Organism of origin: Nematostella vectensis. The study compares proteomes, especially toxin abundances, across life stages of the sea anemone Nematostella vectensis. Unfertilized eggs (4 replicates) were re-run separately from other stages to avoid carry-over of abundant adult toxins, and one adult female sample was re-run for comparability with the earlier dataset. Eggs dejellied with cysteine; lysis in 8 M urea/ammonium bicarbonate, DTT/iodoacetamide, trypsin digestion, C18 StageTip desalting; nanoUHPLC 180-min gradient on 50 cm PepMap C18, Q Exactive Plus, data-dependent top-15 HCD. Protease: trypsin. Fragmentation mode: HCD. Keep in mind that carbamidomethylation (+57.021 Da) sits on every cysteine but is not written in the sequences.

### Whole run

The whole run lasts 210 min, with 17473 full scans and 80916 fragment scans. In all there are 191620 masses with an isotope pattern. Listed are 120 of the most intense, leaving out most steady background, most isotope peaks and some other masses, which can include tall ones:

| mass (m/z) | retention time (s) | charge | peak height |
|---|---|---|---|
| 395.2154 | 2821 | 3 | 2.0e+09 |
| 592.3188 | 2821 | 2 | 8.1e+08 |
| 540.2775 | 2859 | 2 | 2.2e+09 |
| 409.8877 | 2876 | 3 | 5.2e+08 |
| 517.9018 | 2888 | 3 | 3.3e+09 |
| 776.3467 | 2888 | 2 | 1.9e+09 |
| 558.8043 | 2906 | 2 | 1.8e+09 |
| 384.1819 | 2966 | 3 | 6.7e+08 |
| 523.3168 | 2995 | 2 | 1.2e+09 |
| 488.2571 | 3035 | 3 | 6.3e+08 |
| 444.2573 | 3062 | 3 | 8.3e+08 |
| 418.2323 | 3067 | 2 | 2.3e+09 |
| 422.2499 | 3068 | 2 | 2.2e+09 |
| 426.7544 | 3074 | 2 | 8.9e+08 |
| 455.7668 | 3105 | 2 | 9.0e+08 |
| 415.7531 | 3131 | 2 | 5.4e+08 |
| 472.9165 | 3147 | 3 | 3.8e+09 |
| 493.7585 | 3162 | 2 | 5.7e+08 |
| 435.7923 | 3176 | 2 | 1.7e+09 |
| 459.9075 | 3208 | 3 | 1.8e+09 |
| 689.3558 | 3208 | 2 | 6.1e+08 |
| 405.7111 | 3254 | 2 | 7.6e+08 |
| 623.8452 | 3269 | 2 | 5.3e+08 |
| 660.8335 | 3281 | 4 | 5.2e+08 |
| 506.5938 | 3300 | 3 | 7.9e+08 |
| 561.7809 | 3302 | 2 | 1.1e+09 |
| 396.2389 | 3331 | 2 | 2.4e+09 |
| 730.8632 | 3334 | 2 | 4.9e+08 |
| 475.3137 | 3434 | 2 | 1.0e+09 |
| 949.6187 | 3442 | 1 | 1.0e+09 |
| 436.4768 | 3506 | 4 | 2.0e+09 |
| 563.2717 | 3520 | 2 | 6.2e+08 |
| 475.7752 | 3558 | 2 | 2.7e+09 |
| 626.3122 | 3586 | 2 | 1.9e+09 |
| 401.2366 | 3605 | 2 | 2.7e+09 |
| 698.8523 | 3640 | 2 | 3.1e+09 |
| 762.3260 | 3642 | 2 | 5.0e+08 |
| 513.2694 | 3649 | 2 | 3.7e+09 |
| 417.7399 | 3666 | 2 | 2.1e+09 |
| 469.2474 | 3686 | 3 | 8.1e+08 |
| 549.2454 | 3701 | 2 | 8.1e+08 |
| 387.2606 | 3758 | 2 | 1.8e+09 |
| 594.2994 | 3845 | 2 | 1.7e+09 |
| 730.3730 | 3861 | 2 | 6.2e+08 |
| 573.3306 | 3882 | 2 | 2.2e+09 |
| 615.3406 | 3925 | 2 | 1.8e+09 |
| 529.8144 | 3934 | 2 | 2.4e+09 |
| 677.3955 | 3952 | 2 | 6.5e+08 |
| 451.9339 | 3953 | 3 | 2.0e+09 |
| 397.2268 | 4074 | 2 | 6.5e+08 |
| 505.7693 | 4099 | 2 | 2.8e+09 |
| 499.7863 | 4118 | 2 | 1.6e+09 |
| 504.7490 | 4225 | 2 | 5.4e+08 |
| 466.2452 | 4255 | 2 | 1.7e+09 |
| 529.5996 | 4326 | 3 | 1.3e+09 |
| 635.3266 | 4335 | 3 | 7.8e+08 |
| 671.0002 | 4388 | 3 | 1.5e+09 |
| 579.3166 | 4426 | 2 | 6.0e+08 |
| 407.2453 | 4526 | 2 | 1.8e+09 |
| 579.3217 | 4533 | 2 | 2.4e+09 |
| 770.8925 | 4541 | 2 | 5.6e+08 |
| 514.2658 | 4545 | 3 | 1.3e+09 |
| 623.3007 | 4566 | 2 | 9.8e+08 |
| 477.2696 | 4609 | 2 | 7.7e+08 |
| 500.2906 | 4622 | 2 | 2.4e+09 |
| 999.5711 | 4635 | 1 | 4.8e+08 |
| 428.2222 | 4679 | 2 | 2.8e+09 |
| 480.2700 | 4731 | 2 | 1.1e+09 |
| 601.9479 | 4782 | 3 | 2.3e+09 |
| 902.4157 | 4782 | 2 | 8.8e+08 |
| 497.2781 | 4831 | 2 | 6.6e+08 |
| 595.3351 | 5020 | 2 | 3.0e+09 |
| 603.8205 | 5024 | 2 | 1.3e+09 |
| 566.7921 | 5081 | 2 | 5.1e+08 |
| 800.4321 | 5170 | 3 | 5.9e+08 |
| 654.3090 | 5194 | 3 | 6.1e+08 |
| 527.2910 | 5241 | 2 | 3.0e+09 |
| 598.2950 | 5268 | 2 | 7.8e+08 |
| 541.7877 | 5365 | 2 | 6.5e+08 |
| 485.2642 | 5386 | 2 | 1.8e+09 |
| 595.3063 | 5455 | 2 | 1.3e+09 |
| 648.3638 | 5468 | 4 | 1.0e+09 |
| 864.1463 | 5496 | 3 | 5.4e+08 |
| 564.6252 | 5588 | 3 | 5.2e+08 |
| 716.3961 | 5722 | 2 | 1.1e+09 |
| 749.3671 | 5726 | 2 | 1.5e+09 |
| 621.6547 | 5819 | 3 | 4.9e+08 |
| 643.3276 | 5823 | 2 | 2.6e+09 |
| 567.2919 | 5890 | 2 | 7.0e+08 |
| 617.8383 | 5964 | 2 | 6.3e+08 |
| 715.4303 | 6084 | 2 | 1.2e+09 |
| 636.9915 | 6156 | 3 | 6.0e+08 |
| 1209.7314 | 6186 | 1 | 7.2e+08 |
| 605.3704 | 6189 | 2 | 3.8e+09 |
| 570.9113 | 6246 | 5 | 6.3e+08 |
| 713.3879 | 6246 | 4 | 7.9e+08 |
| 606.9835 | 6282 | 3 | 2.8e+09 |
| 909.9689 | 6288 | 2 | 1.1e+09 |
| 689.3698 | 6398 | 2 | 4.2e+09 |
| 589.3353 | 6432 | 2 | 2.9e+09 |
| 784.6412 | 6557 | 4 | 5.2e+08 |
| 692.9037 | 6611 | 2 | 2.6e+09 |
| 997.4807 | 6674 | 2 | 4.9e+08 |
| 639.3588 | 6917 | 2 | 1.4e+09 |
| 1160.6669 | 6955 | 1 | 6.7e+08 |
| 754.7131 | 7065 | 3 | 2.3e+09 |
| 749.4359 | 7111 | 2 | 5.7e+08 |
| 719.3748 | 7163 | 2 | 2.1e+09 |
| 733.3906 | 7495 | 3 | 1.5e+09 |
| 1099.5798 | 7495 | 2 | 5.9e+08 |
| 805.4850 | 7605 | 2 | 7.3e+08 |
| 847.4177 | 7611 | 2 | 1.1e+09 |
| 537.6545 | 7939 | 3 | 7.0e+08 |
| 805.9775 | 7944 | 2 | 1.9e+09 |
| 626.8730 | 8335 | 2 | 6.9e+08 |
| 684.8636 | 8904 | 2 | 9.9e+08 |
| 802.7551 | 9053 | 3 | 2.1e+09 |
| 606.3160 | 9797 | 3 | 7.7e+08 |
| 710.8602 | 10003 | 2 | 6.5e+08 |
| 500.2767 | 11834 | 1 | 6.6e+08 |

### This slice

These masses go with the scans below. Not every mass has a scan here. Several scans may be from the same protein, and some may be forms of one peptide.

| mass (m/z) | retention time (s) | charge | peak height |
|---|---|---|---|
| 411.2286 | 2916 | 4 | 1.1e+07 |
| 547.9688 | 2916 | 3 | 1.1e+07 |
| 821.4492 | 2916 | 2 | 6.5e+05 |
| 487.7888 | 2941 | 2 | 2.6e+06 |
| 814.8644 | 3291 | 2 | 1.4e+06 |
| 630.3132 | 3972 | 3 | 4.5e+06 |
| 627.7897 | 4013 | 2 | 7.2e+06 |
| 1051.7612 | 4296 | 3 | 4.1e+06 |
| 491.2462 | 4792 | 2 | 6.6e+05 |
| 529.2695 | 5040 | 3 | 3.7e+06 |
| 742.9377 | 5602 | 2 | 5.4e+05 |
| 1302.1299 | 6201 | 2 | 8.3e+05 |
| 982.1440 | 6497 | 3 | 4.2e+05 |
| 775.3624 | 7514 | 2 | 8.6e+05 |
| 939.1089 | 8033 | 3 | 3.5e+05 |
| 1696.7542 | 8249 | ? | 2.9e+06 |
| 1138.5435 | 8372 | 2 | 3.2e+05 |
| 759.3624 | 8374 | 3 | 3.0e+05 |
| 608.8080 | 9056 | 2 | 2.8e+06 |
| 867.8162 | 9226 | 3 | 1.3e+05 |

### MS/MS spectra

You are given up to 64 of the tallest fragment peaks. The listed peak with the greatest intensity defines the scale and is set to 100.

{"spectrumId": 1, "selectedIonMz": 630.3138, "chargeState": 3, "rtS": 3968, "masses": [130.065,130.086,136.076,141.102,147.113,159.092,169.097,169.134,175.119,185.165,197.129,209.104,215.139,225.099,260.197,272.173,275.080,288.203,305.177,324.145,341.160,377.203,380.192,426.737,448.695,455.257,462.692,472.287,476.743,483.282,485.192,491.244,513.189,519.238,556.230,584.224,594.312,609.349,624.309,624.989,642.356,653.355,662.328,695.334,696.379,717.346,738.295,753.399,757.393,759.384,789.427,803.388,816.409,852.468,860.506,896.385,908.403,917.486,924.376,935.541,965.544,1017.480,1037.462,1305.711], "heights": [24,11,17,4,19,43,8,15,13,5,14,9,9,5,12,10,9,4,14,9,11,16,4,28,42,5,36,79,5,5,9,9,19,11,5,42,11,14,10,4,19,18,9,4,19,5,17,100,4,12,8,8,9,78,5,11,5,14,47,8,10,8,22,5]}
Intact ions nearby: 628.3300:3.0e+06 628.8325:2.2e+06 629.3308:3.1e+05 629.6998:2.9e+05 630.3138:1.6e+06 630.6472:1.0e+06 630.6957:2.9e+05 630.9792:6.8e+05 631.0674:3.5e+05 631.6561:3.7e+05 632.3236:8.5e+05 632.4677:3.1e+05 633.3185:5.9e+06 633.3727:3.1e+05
Call: no confident match

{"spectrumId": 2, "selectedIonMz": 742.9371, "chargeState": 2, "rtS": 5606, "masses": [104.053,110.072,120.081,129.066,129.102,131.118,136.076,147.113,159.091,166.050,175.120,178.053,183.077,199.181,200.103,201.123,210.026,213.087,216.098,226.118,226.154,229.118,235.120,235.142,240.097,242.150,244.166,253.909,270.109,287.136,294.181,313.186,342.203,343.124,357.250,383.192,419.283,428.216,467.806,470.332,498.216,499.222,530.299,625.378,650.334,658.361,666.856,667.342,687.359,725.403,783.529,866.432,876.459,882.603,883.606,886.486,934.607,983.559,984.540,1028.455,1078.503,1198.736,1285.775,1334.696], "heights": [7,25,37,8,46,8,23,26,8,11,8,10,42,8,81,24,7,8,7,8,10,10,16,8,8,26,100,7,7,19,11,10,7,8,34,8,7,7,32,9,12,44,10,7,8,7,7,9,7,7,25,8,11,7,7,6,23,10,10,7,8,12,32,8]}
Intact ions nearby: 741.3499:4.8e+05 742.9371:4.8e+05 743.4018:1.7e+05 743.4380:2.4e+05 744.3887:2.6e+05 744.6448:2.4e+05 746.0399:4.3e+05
Call: AQSSQTVSILILPK
Confidence: 0.99
Not ruled out: none in contention
From: Complement component C3 (NvC3-1, B9X080)
Peaks accounted for: y1-H2O (129.102) | y1 (147.113) | b2-NH3 (183.077) | b2 (200.103) | y2-H2O (226.154) | y2 (244.166) | b3-NH3 (270.109) | b3 (287.136) | y3 (357.250) | y4 (470.332) | y7 (783.529) | y8 (882.603) | y8 M+1 (883.606) | y11 (1198.736) | y12 (1285.775)

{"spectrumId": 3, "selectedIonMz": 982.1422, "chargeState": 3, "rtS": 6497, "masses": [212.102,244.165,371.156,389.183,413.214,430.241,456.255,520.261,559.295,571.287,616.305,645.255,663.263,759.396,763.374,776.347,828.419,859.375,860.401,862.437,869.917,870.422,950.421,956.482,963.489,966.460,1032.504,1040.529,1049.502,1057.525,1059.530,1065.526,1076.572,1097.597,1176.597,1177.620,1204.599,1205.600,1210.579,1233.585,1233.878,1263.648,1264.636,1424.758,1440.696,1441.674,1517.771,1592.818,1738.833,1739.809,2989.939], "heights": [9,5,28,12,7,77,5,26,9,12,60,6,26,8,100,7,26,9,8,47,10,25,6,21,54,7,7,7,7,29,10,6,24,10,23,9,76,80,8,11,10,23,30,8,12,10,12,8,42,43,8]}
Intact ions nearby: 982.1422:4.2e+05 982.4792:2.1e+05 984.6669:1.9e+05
Call: LRDADTGVQTFPGTDYEITVFGEPGTR selected as M+2
Confidence: 0.99
Not ruled out: none in contention
From: Complement component C3 (NvC3-1, B9X080)
Peaks accounted for: int PGTD (371.156) | y4-NH3 (413.214) | y4 (430.241) | b4 (456.255) | b10-H2O^2+ (520.261) | b5 (571.287) | y6 (616.305) | int PGTDYE (663.263) | y7 (763.374) | b8 (828.419) | b16-H2O^2+ (860.401) | y8 (862.437) | y16^2+ (869.917) | y16^2+ M+1 (870.422) | b9 (956.482) | y9 (963.489) | y19-NH3^2+ (1049.502) | b10 (1057.525) | y10 (1076.572) | a11 (1176.597) | b11 (1204.599) | b11 M+1 (1205.600) | y16 (1738.833)

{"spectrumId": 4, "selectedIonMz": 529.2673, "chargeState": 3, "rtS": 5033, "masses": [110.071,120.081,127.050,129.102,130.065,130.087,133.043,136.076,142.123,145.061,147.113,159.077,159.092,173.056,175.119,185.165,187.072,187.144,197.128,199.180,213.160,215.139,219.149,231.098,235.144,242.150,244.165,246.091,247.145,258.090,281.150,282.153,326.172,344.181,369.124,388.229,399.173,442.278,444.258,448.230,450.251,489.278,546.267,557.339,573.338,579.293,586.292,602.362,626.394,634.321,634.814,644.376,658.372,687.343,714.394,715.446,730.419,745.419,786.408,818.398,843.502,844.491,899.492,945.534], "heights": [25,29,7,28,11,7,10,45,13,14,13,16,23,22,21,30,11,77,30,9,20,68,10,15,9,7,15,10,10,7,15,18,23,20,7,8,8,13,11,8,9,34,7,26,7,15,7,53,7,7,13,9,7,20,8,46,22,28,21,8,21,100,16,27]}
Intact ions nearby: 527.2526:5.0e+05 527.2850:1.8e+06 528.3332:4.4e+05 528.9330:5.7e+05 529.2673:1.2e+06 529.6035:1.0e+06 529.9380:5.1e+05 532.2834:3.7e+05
Call: DAIQPCLLQHFDK selected as M+1
Confidence: 0.55
Not ruled out: none in contention
From: thiopurine S-methyltransferase (NEMVEDRAFT_v1g238963, A7RKP1), if the peptide is right
Peaks accounted for: Imm-H (110.071) | Imm-F (120.081) | y1-H2O (129.102) | y1-NH3 (130.087) | Imm-C(cam) (133.043) | y1 (147.113) | a2 (159.077) | b2 (187.072) | y4 (546.267) | y9^2+ (579.293) | y10-H2O^2+ (634.321) | y10-NH3^2+ (634.814)

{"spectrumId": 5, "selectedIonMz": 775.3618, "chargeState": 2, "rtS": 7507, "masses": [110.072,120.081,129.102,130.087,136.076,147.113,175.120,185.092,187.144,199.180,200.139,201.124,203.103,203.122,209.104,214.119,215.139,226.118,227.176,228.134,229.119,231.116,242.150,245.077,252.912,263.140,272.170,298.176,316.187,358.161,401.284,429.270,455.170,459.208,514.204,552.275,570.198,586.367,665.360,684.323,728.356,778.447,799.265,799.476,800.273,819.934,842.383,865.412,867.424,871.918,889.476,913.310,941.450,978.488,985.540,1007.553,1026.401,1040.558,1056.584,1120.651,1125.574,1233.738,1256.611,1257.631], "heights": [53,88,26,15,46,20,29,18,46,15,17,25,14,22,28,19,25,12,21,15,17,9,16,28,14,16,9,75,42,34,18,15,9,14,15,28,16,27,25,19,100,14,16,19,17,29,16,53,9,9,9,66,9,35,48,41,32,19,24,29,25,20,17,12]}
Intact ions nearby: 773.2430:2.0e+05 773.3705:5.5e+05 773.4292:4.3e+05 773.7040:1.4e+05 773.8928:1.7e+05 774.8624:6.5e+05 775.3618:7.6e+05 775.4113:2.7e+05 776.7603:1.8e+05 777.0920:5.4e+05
Call: unidentified
A peptide near this m/z would explain some peaks: HADMDNDNLLTIDELQMFIHPEETPR (4+, m/z 774.36): y1 (175.120) | b2 (209.104) | y2 (272.170) | b4 (455.170) | b5 (570.198) | y6 (728.356) | b7 (799.265) | y7 (865.412) | b8 (913.310) | b9 (1026.401) | y9 (1125.574) | y10 (1256.611)

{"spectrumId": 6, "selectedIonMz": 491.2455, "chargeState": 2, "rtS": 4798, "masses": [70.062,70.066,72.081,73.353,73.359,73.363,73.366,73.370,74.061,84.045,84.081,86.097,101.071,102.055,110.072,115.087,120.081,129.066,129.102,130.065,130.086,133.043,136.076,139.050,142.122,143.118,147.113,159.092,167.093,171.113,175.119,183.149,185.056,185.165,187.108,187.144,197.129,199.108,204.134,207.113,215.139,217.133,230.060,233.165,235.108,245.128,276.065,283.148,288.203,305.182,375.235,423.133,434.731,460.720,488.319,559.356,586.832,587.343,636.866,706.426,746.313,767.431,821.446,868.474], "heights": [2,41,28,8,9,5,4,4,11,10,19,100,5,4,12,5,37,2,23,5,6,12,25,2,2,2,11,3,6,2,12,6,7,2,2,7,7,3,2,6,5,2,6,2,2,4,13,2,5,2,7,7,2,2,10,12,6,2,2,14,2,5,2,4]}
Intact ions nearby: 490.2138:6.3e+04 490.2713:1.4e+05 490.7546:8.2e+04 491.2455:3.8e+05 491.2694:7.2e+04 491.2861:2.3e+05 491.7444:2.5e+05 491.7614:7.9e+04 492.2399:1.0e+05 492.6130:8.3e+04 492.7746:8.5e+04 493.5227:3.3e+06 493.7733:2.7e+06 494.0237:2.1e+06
Call: CDFALSIR
Confidence: 0.99
Not ruled out: none in contention
From: Complement component C3 (NvC3-1, B9X080)
Peaks accounted for: Imm-L/I (86.097) | Imm-F (120.081) | a1 (133.043) | y1 (175.119) | b2 (276.065) | y2 (288.203) | y3 (375.235) | b3 (423.133) | y4 (488.319) | y5 (559.356) | y6 (706.426) | y7 (821.446)

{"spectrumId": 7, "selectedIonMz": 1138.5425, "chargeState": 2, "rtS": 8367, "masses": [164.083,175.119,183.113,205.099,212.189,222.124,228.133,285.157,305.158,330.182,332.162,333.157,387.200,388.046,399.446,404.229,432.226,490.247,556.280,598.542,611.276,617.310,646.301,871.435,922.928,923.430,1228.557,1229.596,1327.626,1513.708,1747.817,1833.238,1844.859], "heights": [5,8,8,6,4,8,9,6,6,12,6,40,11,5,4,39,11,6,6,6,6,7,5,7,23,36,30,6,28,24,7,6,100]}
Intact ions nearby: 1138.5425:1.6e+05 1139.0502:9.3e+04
Call: GAFGVPSFWVNNELFYGTDR
Confidence: 0.90
Not ruled out: none in contention
From: C2H2-type domain-containing protein (NEMVEDRAFT_v1g243590, A7S8K4)
Peaks accounted for: y1 (175.119) | int FG (205.099) | int PSF (332.162) | b4 (333.157) | a5 (404.229) | b5 (432.226) | y5 (611.276) | int PSFWV (617.310) | y7 (871.435) | y15^2+ (922.928) | y15^2+ M+1 (923.430) | y10 (1228.557) | y11 (1327.626) | y12 (1513.708) | y14 (1747.817) | y15 (1844.859)

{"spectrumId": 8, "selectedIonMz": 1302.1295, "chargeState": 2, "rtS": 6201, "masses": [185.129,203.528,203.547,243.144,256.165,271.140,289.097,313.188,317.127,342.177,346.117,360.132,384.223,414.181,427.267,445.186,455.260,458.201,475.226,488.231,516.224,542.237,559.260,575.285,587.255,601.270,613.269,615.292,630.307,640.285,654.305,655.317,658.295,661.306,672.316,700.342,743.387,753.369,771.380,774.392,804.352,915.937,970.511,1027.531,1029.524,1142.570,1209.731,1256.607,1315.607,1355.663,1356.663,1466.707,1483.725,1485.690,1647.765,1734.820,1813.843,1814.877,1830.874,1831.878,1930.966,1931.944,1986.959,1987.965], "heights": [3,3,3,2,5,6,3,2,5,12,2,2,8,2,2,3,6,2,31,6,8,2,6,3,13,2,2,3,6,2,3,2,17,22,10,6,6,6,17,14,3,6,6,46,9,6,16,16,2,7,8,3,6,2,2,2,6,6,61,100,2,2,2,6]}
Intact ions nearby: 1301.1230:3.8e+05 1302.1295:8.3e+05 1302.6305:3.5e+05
Call: AIAAGACGVPSYQVNDGPVLWGQDR selected as M+2
Confidence: 0.99
Not ruled out: none in contention
From: C2H2-type domain-containing protein (NEMVEDRAFT_v1g243590, A7S8K4)
Peaks accounted for: b2 (185.129) | b3 (256.165) | int AAGA (271.140) | int GAC (289.097) | int IAAG (313.188) | int CGV (317.127) | int QVN (342.177) | int GACG (346.117) | int AGAC (360.132) | b5 (384.223) | int CGVP (414.181) | a6 (427.267) | b6 (455.260) | y4-NH3 (458.201) | y4 (475.226) | int PSYQV (575.285) | b7 (615.292) | b8-H2O (654.305) | y5 (661.306) | b8 (672.316) | a9 (743.387) | b9-H2O (753.369) | b9 (771.380) | y6 (774.392) | y16^2+ (915.937) | y8 (970.511) | y9 (1027.531) | y10 (1142.570) | y11 (1256.607) | y12 (1355.663) | y12 M+1 (1356.663) | y13-NH3 (1466.707) | y13 (1483.725) | y16-NH3 (1813.843) | y16 (1830.874) | y16 M+1 (1831.878) | y18 (1986.959) | y18 M+1 (1987.965)

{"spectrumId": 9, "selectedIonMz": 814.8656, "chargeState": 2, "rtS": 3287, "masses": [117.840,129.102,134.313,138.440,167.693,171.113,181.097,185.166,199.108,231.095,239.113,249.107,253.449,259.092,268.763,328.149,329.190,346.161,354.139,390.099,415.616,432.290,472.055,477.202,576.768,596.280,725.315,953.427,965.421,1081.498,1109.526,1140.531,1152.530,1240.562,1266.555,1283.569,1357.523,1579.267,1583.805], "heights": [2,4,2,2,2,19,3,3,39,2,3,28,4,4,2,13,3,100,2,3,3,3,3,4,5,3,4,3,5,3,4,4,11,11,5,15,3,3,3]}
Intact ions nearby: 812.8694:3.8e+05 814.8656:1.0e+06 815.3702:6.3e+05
Call: (carb)-GKHTEEEVQAMPTE
Confidence: 0.70
Not ruled out: GK(carb)HTEEEVQAMPTE (0.10)
From: KOW domain-containing protein (NEMVEDRAFT_v1g236320, A7RGT2), if the peptide is right
Peaks accounted for (first sequence): int PT-CO (171.113) | int PT-H2O (181.097) | int PT (199.108) | y2-H2O (231.095) | int HT (239.113) | y2 (249.107) | int EE (259.092) | y3-H2O (328.149) | y3 (346.161) | y4 (477.202) | b10^2+ (576.768) | b5 (596.280) | b6 (725.315) | b8 (953.427) | b9 (1081.498) | b10 (1152.530) | b11 (1283.569)

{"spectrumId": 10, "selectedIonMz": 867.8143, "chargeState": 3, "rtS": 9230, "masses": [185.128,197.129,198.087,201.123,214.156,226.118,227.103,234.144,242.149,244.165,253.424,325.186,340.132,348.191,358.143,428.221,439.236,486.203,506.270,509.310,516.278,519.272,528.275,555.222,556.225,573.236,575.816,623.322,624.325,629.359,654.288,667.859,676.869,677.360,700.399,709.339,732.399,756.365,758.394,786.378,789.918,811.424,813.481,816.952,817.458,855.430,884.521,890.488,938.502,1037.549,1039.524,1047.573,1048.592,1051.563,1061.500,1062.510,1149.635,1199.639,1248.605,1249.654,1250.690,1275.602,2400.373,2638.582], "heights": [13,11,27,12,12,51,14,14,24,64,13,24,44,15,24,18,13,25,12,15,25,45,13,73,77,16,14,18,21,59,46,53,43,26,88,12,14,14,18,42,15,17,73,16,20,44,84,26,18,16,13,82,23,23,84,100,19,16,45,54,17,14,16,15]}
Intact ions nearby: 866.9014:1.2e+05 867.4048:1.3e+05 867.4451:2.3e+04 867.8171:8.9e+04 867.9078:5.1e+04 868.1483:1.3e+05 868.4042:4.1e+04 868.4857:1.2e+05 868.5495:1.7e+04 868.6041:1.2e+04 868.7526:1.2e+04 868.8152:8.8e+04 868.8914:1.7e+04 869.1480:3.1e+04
Call: AIPQVNGPYVLSLTTYALALANSPK
Confidence: 0.90
Not ruled out: none in contention
From: Complement component C3 (NvC3-1, B9X080)
Peaks accounted for: b2 (185.128) | y2 (244.165) | int PQV (325.186) | int YAL (348.191) | y4-NH3 (428.221) | b5 (509.310) | y5 (516.278) | y6 (629.359) | y7 (700.399) | y8 (813.481) | y9 (884.521) | y10 (1047.573) | y12 (1249.654)

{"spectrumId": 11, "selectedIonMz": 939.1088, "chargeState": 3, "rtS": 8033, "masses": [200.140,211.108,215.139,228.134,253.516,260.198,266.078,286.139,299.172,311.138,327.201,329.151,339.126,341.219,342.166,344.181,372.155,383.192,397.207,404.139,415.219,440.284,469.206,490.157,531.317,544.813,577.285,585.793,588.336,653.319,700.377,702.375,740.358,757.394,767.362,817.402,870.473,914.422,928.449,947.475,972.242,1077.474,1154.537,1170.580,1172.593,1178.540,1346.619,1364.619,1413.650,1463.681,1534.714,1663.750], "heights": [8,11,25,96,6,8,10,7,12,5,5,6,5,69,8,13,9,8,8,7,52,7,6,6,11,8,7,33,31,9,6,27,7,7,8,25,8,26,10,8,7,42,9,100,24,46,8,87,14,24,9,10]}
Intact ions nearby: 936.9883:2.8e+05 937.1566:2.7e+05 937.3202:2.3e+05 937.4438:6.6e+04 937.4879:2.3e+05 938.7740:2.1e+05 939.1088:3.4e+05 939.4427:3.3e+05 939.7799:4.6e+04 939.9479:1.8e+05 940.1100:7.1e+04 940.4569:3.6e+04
Call: LNIVADMLCGWQDQPQQDNGPSSKL selected as M+1
Confidence: 0.90
Not ruled out: LNIVADMLCGWQ(deam)DQPQQDNGPSSKL (0.05)
From: C2H2-type domain-containing protein (NEMVEDRAFT_v1g243590, A7S8K4)
Peaks accounted for (first sequence): a2 (200.140) | b2-NH3 (211.108) | b2 (228.134) | y2 (260.198) | int VAD (286.139) | int NIV (327.201) | b3 (341.219) | int QDQ (372.155) | int CGW (404.139) | b4 (440.284) | int QDQP (469.206) | y5 (531.317) | y11-NH3^2+ (577.285) | y11^2+ (585.793) | y6 (588.336) | y7 (702.375) | b7-NH3 (740.358) | b7 (757.394) | y8 (817.402) | b8 (870.473) | y9-NH3 (928.449) | y11 (1170.580) | y13 (1413.650)

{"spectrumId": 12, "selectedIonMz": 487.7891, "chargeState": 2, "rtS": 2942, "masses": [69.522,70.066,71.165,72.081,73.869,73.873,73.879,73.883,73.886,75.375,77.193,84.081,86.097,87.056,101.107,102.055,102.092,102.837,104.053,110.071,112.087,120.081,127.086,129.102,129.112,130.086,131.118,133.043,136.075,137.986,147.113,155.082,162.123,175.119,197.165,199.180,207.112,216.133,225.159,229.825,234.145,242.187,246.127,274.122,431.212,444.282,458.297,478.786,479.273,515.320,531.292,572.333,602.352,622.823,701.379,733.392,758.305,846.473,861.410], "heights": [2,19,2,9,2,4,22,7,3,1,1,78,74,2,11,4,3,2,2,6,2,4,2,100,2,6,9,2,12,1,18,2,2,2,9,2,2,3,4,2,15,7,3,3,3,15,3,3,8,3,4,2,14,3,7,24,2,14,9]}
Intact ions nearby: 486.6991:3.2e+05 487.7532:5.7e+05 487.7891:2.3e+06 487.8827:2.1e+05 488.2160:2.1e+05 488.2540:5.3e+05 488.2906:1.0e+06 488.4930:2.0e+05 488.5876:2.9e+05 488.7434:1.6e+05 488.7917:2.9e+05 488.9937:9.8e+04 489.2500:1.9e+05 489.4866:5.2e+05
Call: KLMSAPLSK
Confidence: 0.99
Not ruled out: none in contention
From: KOW domain-containing protein (NEMVEDRAFT_v1g236320, A7RGT2)
Peaks accounted for: Imm-P (70.066) | Imm-K-NH3 (84.081) | Imm-L/I (86.097) | a1 (101.107) | Imm-M (104.053) | y1-H2O (129.102) | y1-NH3 (130.086) | y1 (147.113) | y2-H2O (216.133) | b2-NH3 (225.159) | y2 (234.145) | b2 (242.187) | y4 (444.282) | parent-H2O^2+ (478.786) | parent-NH3^2+ (479.273) | y5 (515.320) | b5 (531.292) | y6 (602.352) | y7 (733.392) | y8 (846.473)

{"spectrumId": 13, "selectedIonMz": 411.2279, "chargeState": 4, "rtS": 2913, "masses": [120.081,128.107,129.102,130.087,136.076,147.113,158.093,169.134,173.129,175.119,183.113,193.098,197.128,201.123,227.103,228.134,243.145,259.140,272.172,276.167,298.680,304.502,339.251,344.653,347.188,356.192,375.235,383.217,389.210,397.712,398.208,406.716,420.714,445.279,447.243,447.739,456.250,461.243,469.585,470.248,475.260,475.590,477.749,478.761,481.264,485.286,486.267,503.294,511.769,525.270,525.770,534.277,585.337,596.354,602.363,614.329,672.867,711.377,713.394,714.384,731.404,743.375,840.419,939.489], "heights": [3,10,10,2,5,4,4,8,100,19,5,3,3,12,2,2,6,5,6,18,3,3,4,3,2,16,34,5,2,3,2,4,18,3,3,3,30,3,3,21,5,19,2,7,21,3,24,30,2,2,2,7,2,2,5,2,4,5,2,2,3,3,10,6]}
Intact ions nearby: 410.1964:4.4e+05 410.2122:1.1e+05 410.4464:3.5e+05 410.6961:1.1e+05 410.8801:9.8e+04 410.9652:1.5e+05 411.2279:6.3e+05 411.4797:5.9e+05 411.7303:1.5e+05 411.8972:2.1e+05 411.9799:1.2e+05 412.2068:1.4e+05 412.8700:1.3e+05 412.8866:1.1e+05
Call: SIPVRKDDEVQVTR
Confidence: 0.99
Not ruled out: none in contention
From: KOW domain-containing protein (NEMVEDRAFT_v1g236320, A7RGT2)
Peaks accounted for: y1-NH3 (158.093) | int PV-CO (169.134) | a2 (173.129) | y1 (175.119) | b2-H2O (183.113) | int PV (197.128) | b2 (201.123) | int VQ (228.134) | y4-H2O^2+ (243.145) | y2-NH3 (259.140) | y2 (276.167) | b8^3+ (304.502) | y3 (375.235) | b8-H2O^2+ (447.243) | b8-NH3^2+ (447.739) | b8^2+ (456.250) | y12^3+ (481.264) | y4-H2O (485.286) | y4-NH3 (486.267) | y4 (503.294) | b9-H2O^2+ (511.769) | y5-NH3 (585.337) | int PVRKD (596.354) | y5 (602.363) | y10-H2O^2+ (614.329) | y11^2+ (672.867) | int PVRKDD (711.377) | y6-H2O (713.394) | y6-NH3 (714.384) | y6 (731.404)

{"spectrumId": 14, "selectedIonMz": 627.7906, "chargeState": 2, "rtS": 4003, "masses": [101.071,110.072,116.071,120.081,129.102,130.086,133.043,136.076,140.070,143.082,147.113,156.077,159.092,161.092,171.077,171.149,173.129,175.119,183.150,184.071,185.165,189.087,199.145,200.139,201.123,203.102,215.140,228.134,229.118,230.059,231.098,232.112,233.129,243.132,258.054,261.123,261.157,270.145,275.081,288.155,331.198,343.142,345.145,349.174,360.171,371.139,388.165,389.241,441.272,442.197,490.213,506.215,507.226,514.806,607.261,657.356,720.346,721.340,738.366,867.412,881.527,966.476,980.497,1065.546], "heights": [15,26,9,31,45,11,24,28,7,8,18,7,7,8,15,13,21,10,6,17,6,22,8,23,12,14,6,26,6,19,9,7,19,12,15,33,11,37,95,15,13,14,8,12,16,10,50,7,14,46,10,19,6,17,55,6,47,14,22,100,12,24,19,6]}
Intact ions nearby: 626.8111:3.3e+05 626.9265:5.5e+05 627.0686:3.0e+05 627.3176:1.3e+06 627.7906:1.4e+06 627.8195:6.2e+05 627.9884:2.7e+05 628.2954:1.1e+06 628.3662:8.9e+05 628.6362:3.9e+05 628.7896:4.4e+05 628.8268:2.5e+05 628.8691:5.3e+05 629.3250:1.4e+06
Call: CNIFITGCNR
Confidence: 0.99
Not ruled out: none in contention
From: C-factor (NEMVEDRAFT_v1g175823, A7SZQ8)
Peaks accounted for: Imm-F (120.081) | a1 (133.043) | y1 (175.119) | b2-NH3 (258.054) | b2 (275.081) | a3 (360.171) | b3-NH3 (371.139) | b3 (388.165) | y4 (506.215) | y5 (607.261) | y6 (720.346) | y7 (867.412) | y8 (980.497)

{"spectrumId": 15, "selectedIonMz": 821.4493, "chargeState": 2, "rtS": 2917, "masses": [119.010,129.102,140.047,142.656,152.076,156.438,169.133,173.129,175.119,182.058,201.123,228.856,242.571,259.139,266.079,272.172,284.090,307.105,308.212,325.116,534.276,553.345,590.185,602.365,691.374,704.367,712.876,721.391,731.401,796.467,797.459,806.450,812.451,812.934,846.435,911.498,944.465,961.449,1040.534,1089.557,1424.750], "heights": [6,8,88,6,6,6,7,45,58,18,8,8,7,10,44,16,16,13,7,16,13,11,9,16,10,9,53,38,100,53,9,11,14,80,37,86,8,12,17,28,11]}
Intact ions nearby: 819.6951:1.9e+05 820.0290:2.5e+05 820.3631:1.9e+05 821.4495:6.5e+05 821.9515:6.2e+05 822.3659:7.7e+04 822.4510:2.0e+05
The same neutral mass as scan 13, at another charge and at about the same time. The peaks in common include scan 13's b2, y1, y5 and y6.
Call: SIPVRKDDEVQVTR
Confidence: 0.99
Not ruled out: none in contention
From: KOW domain-containing protein (NEMVEDRAFT_v1g236320, A7RGT2)
Peaks accounted for: a2 (173.129) | y1 (175.119) | b2 (201.123) | y2-NH3 (259.139) | b5 (553.345) | y5 (602.365) | y12-NH3^2+ (712.876) | y12^2+ (721.391) | y6 (731.401) | b7 (796.467) | parent-H2O^2+ (812.451) | parent-NH3^2+ (812.934) | y7 (846.435) | b8 (911.498) | y8 (961.449) | b9 (1040.534) | y9 (1089.557) | y12-NH3 (1424.750)

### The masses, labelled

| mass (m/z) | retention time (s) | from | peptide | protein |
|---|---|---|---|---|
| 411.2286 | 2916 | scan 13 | SIPVRKDDEVQVTR | KOW domain-containing protein (A7RGT2) |
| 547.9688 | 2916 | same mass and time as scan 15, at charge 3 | SIPVRKDDEVQVTR | KOW domain-containing protein (A7RGT2) |
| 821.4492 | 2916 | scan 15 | SIPVRKDDEVQVTR | KOW domain-containing protein (A7RGT2) |
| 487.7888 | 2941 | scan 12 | KLMSAPLSK | KOW domain-containing protein (A7RGT2) |
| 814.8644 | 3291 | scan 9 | (carb)-GKHTEEEVQAMPTE (uncertain) | KOW domain-containing protein (A7RGT2), if the peptide is right |
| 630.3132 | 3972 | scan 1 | unknown | - |
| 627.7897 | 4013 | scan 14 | CNIFITGCNR | C-factor (A7SZQ8) |
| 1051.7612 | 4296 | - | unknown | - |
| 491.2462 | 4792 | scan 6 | CDFALSIR | NvC3-1 |
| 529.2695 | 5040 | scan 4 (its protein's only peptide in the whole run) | DAIQPCLLQHFDK selected as M+1 (uncertain) | thiopurine S-methyltransferase (A7RKP1), if the peptide is right (rests on one peptide) |
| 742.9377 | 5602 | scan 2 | AQSSQTVSILILPK | NvC3-1 |
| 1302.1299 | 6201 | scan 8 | AIAAGACGVPSYQVNDGPVLWGQDR selected as M+2 | C2H2-type domain-containing protein (A7S8K4) |
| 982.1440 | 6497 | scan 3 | LRDADTGVQTFPGTDYEITVFGEPGTR selected as M+2 | NvC3-1 |
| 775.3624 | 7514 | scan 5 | unknown | - |
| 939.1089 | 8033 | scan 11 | LNIVADMLCGWQDQPQQDNGPSSKL selected as M+1 | C2H2-type domain-containing protein (A7S8K4) |
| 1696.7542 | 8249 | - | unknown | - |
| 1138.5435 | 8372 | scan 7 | GAFGVPSFWVNNELFYGTDR | C2H2-type domain-containing protein (A7S8K4) |
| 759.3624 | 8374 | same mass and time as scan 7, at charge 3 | GAFGVPSFWVNNELFYGTDR | C2H2-type domain-containing protein (A7S8K4) |
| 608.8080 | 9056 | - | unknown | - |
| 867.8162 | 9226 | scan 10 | AIPQVNGPYVLSLTTYALALANSPK | NvC3-1 |

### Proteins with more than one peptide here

- Scans 2, 3, 6 and 10: 4 peptides of Complement component C3 (NvC3-1, B9X080). These scans cover residues 563-589, 884-897, 1188-1212 and 1373-1380 of its 1708 residues.
- Scans 7, 8 and 11: 3 peptides of C2H2-type domain-containing protein (NEMVEDRAFT_v1g243590, A7S8K4). These scans cover residues 313-332 and 522-571 of its 571 residues.
- Scans 12, 13 and 15: 2 peptides of KOW domain-containing protein (NEMVEDRAFT_v1g236320, A7RGT2). These scans cover residues 28-36 and 46-59 of its 144 residues. Scan 9 may belong here too.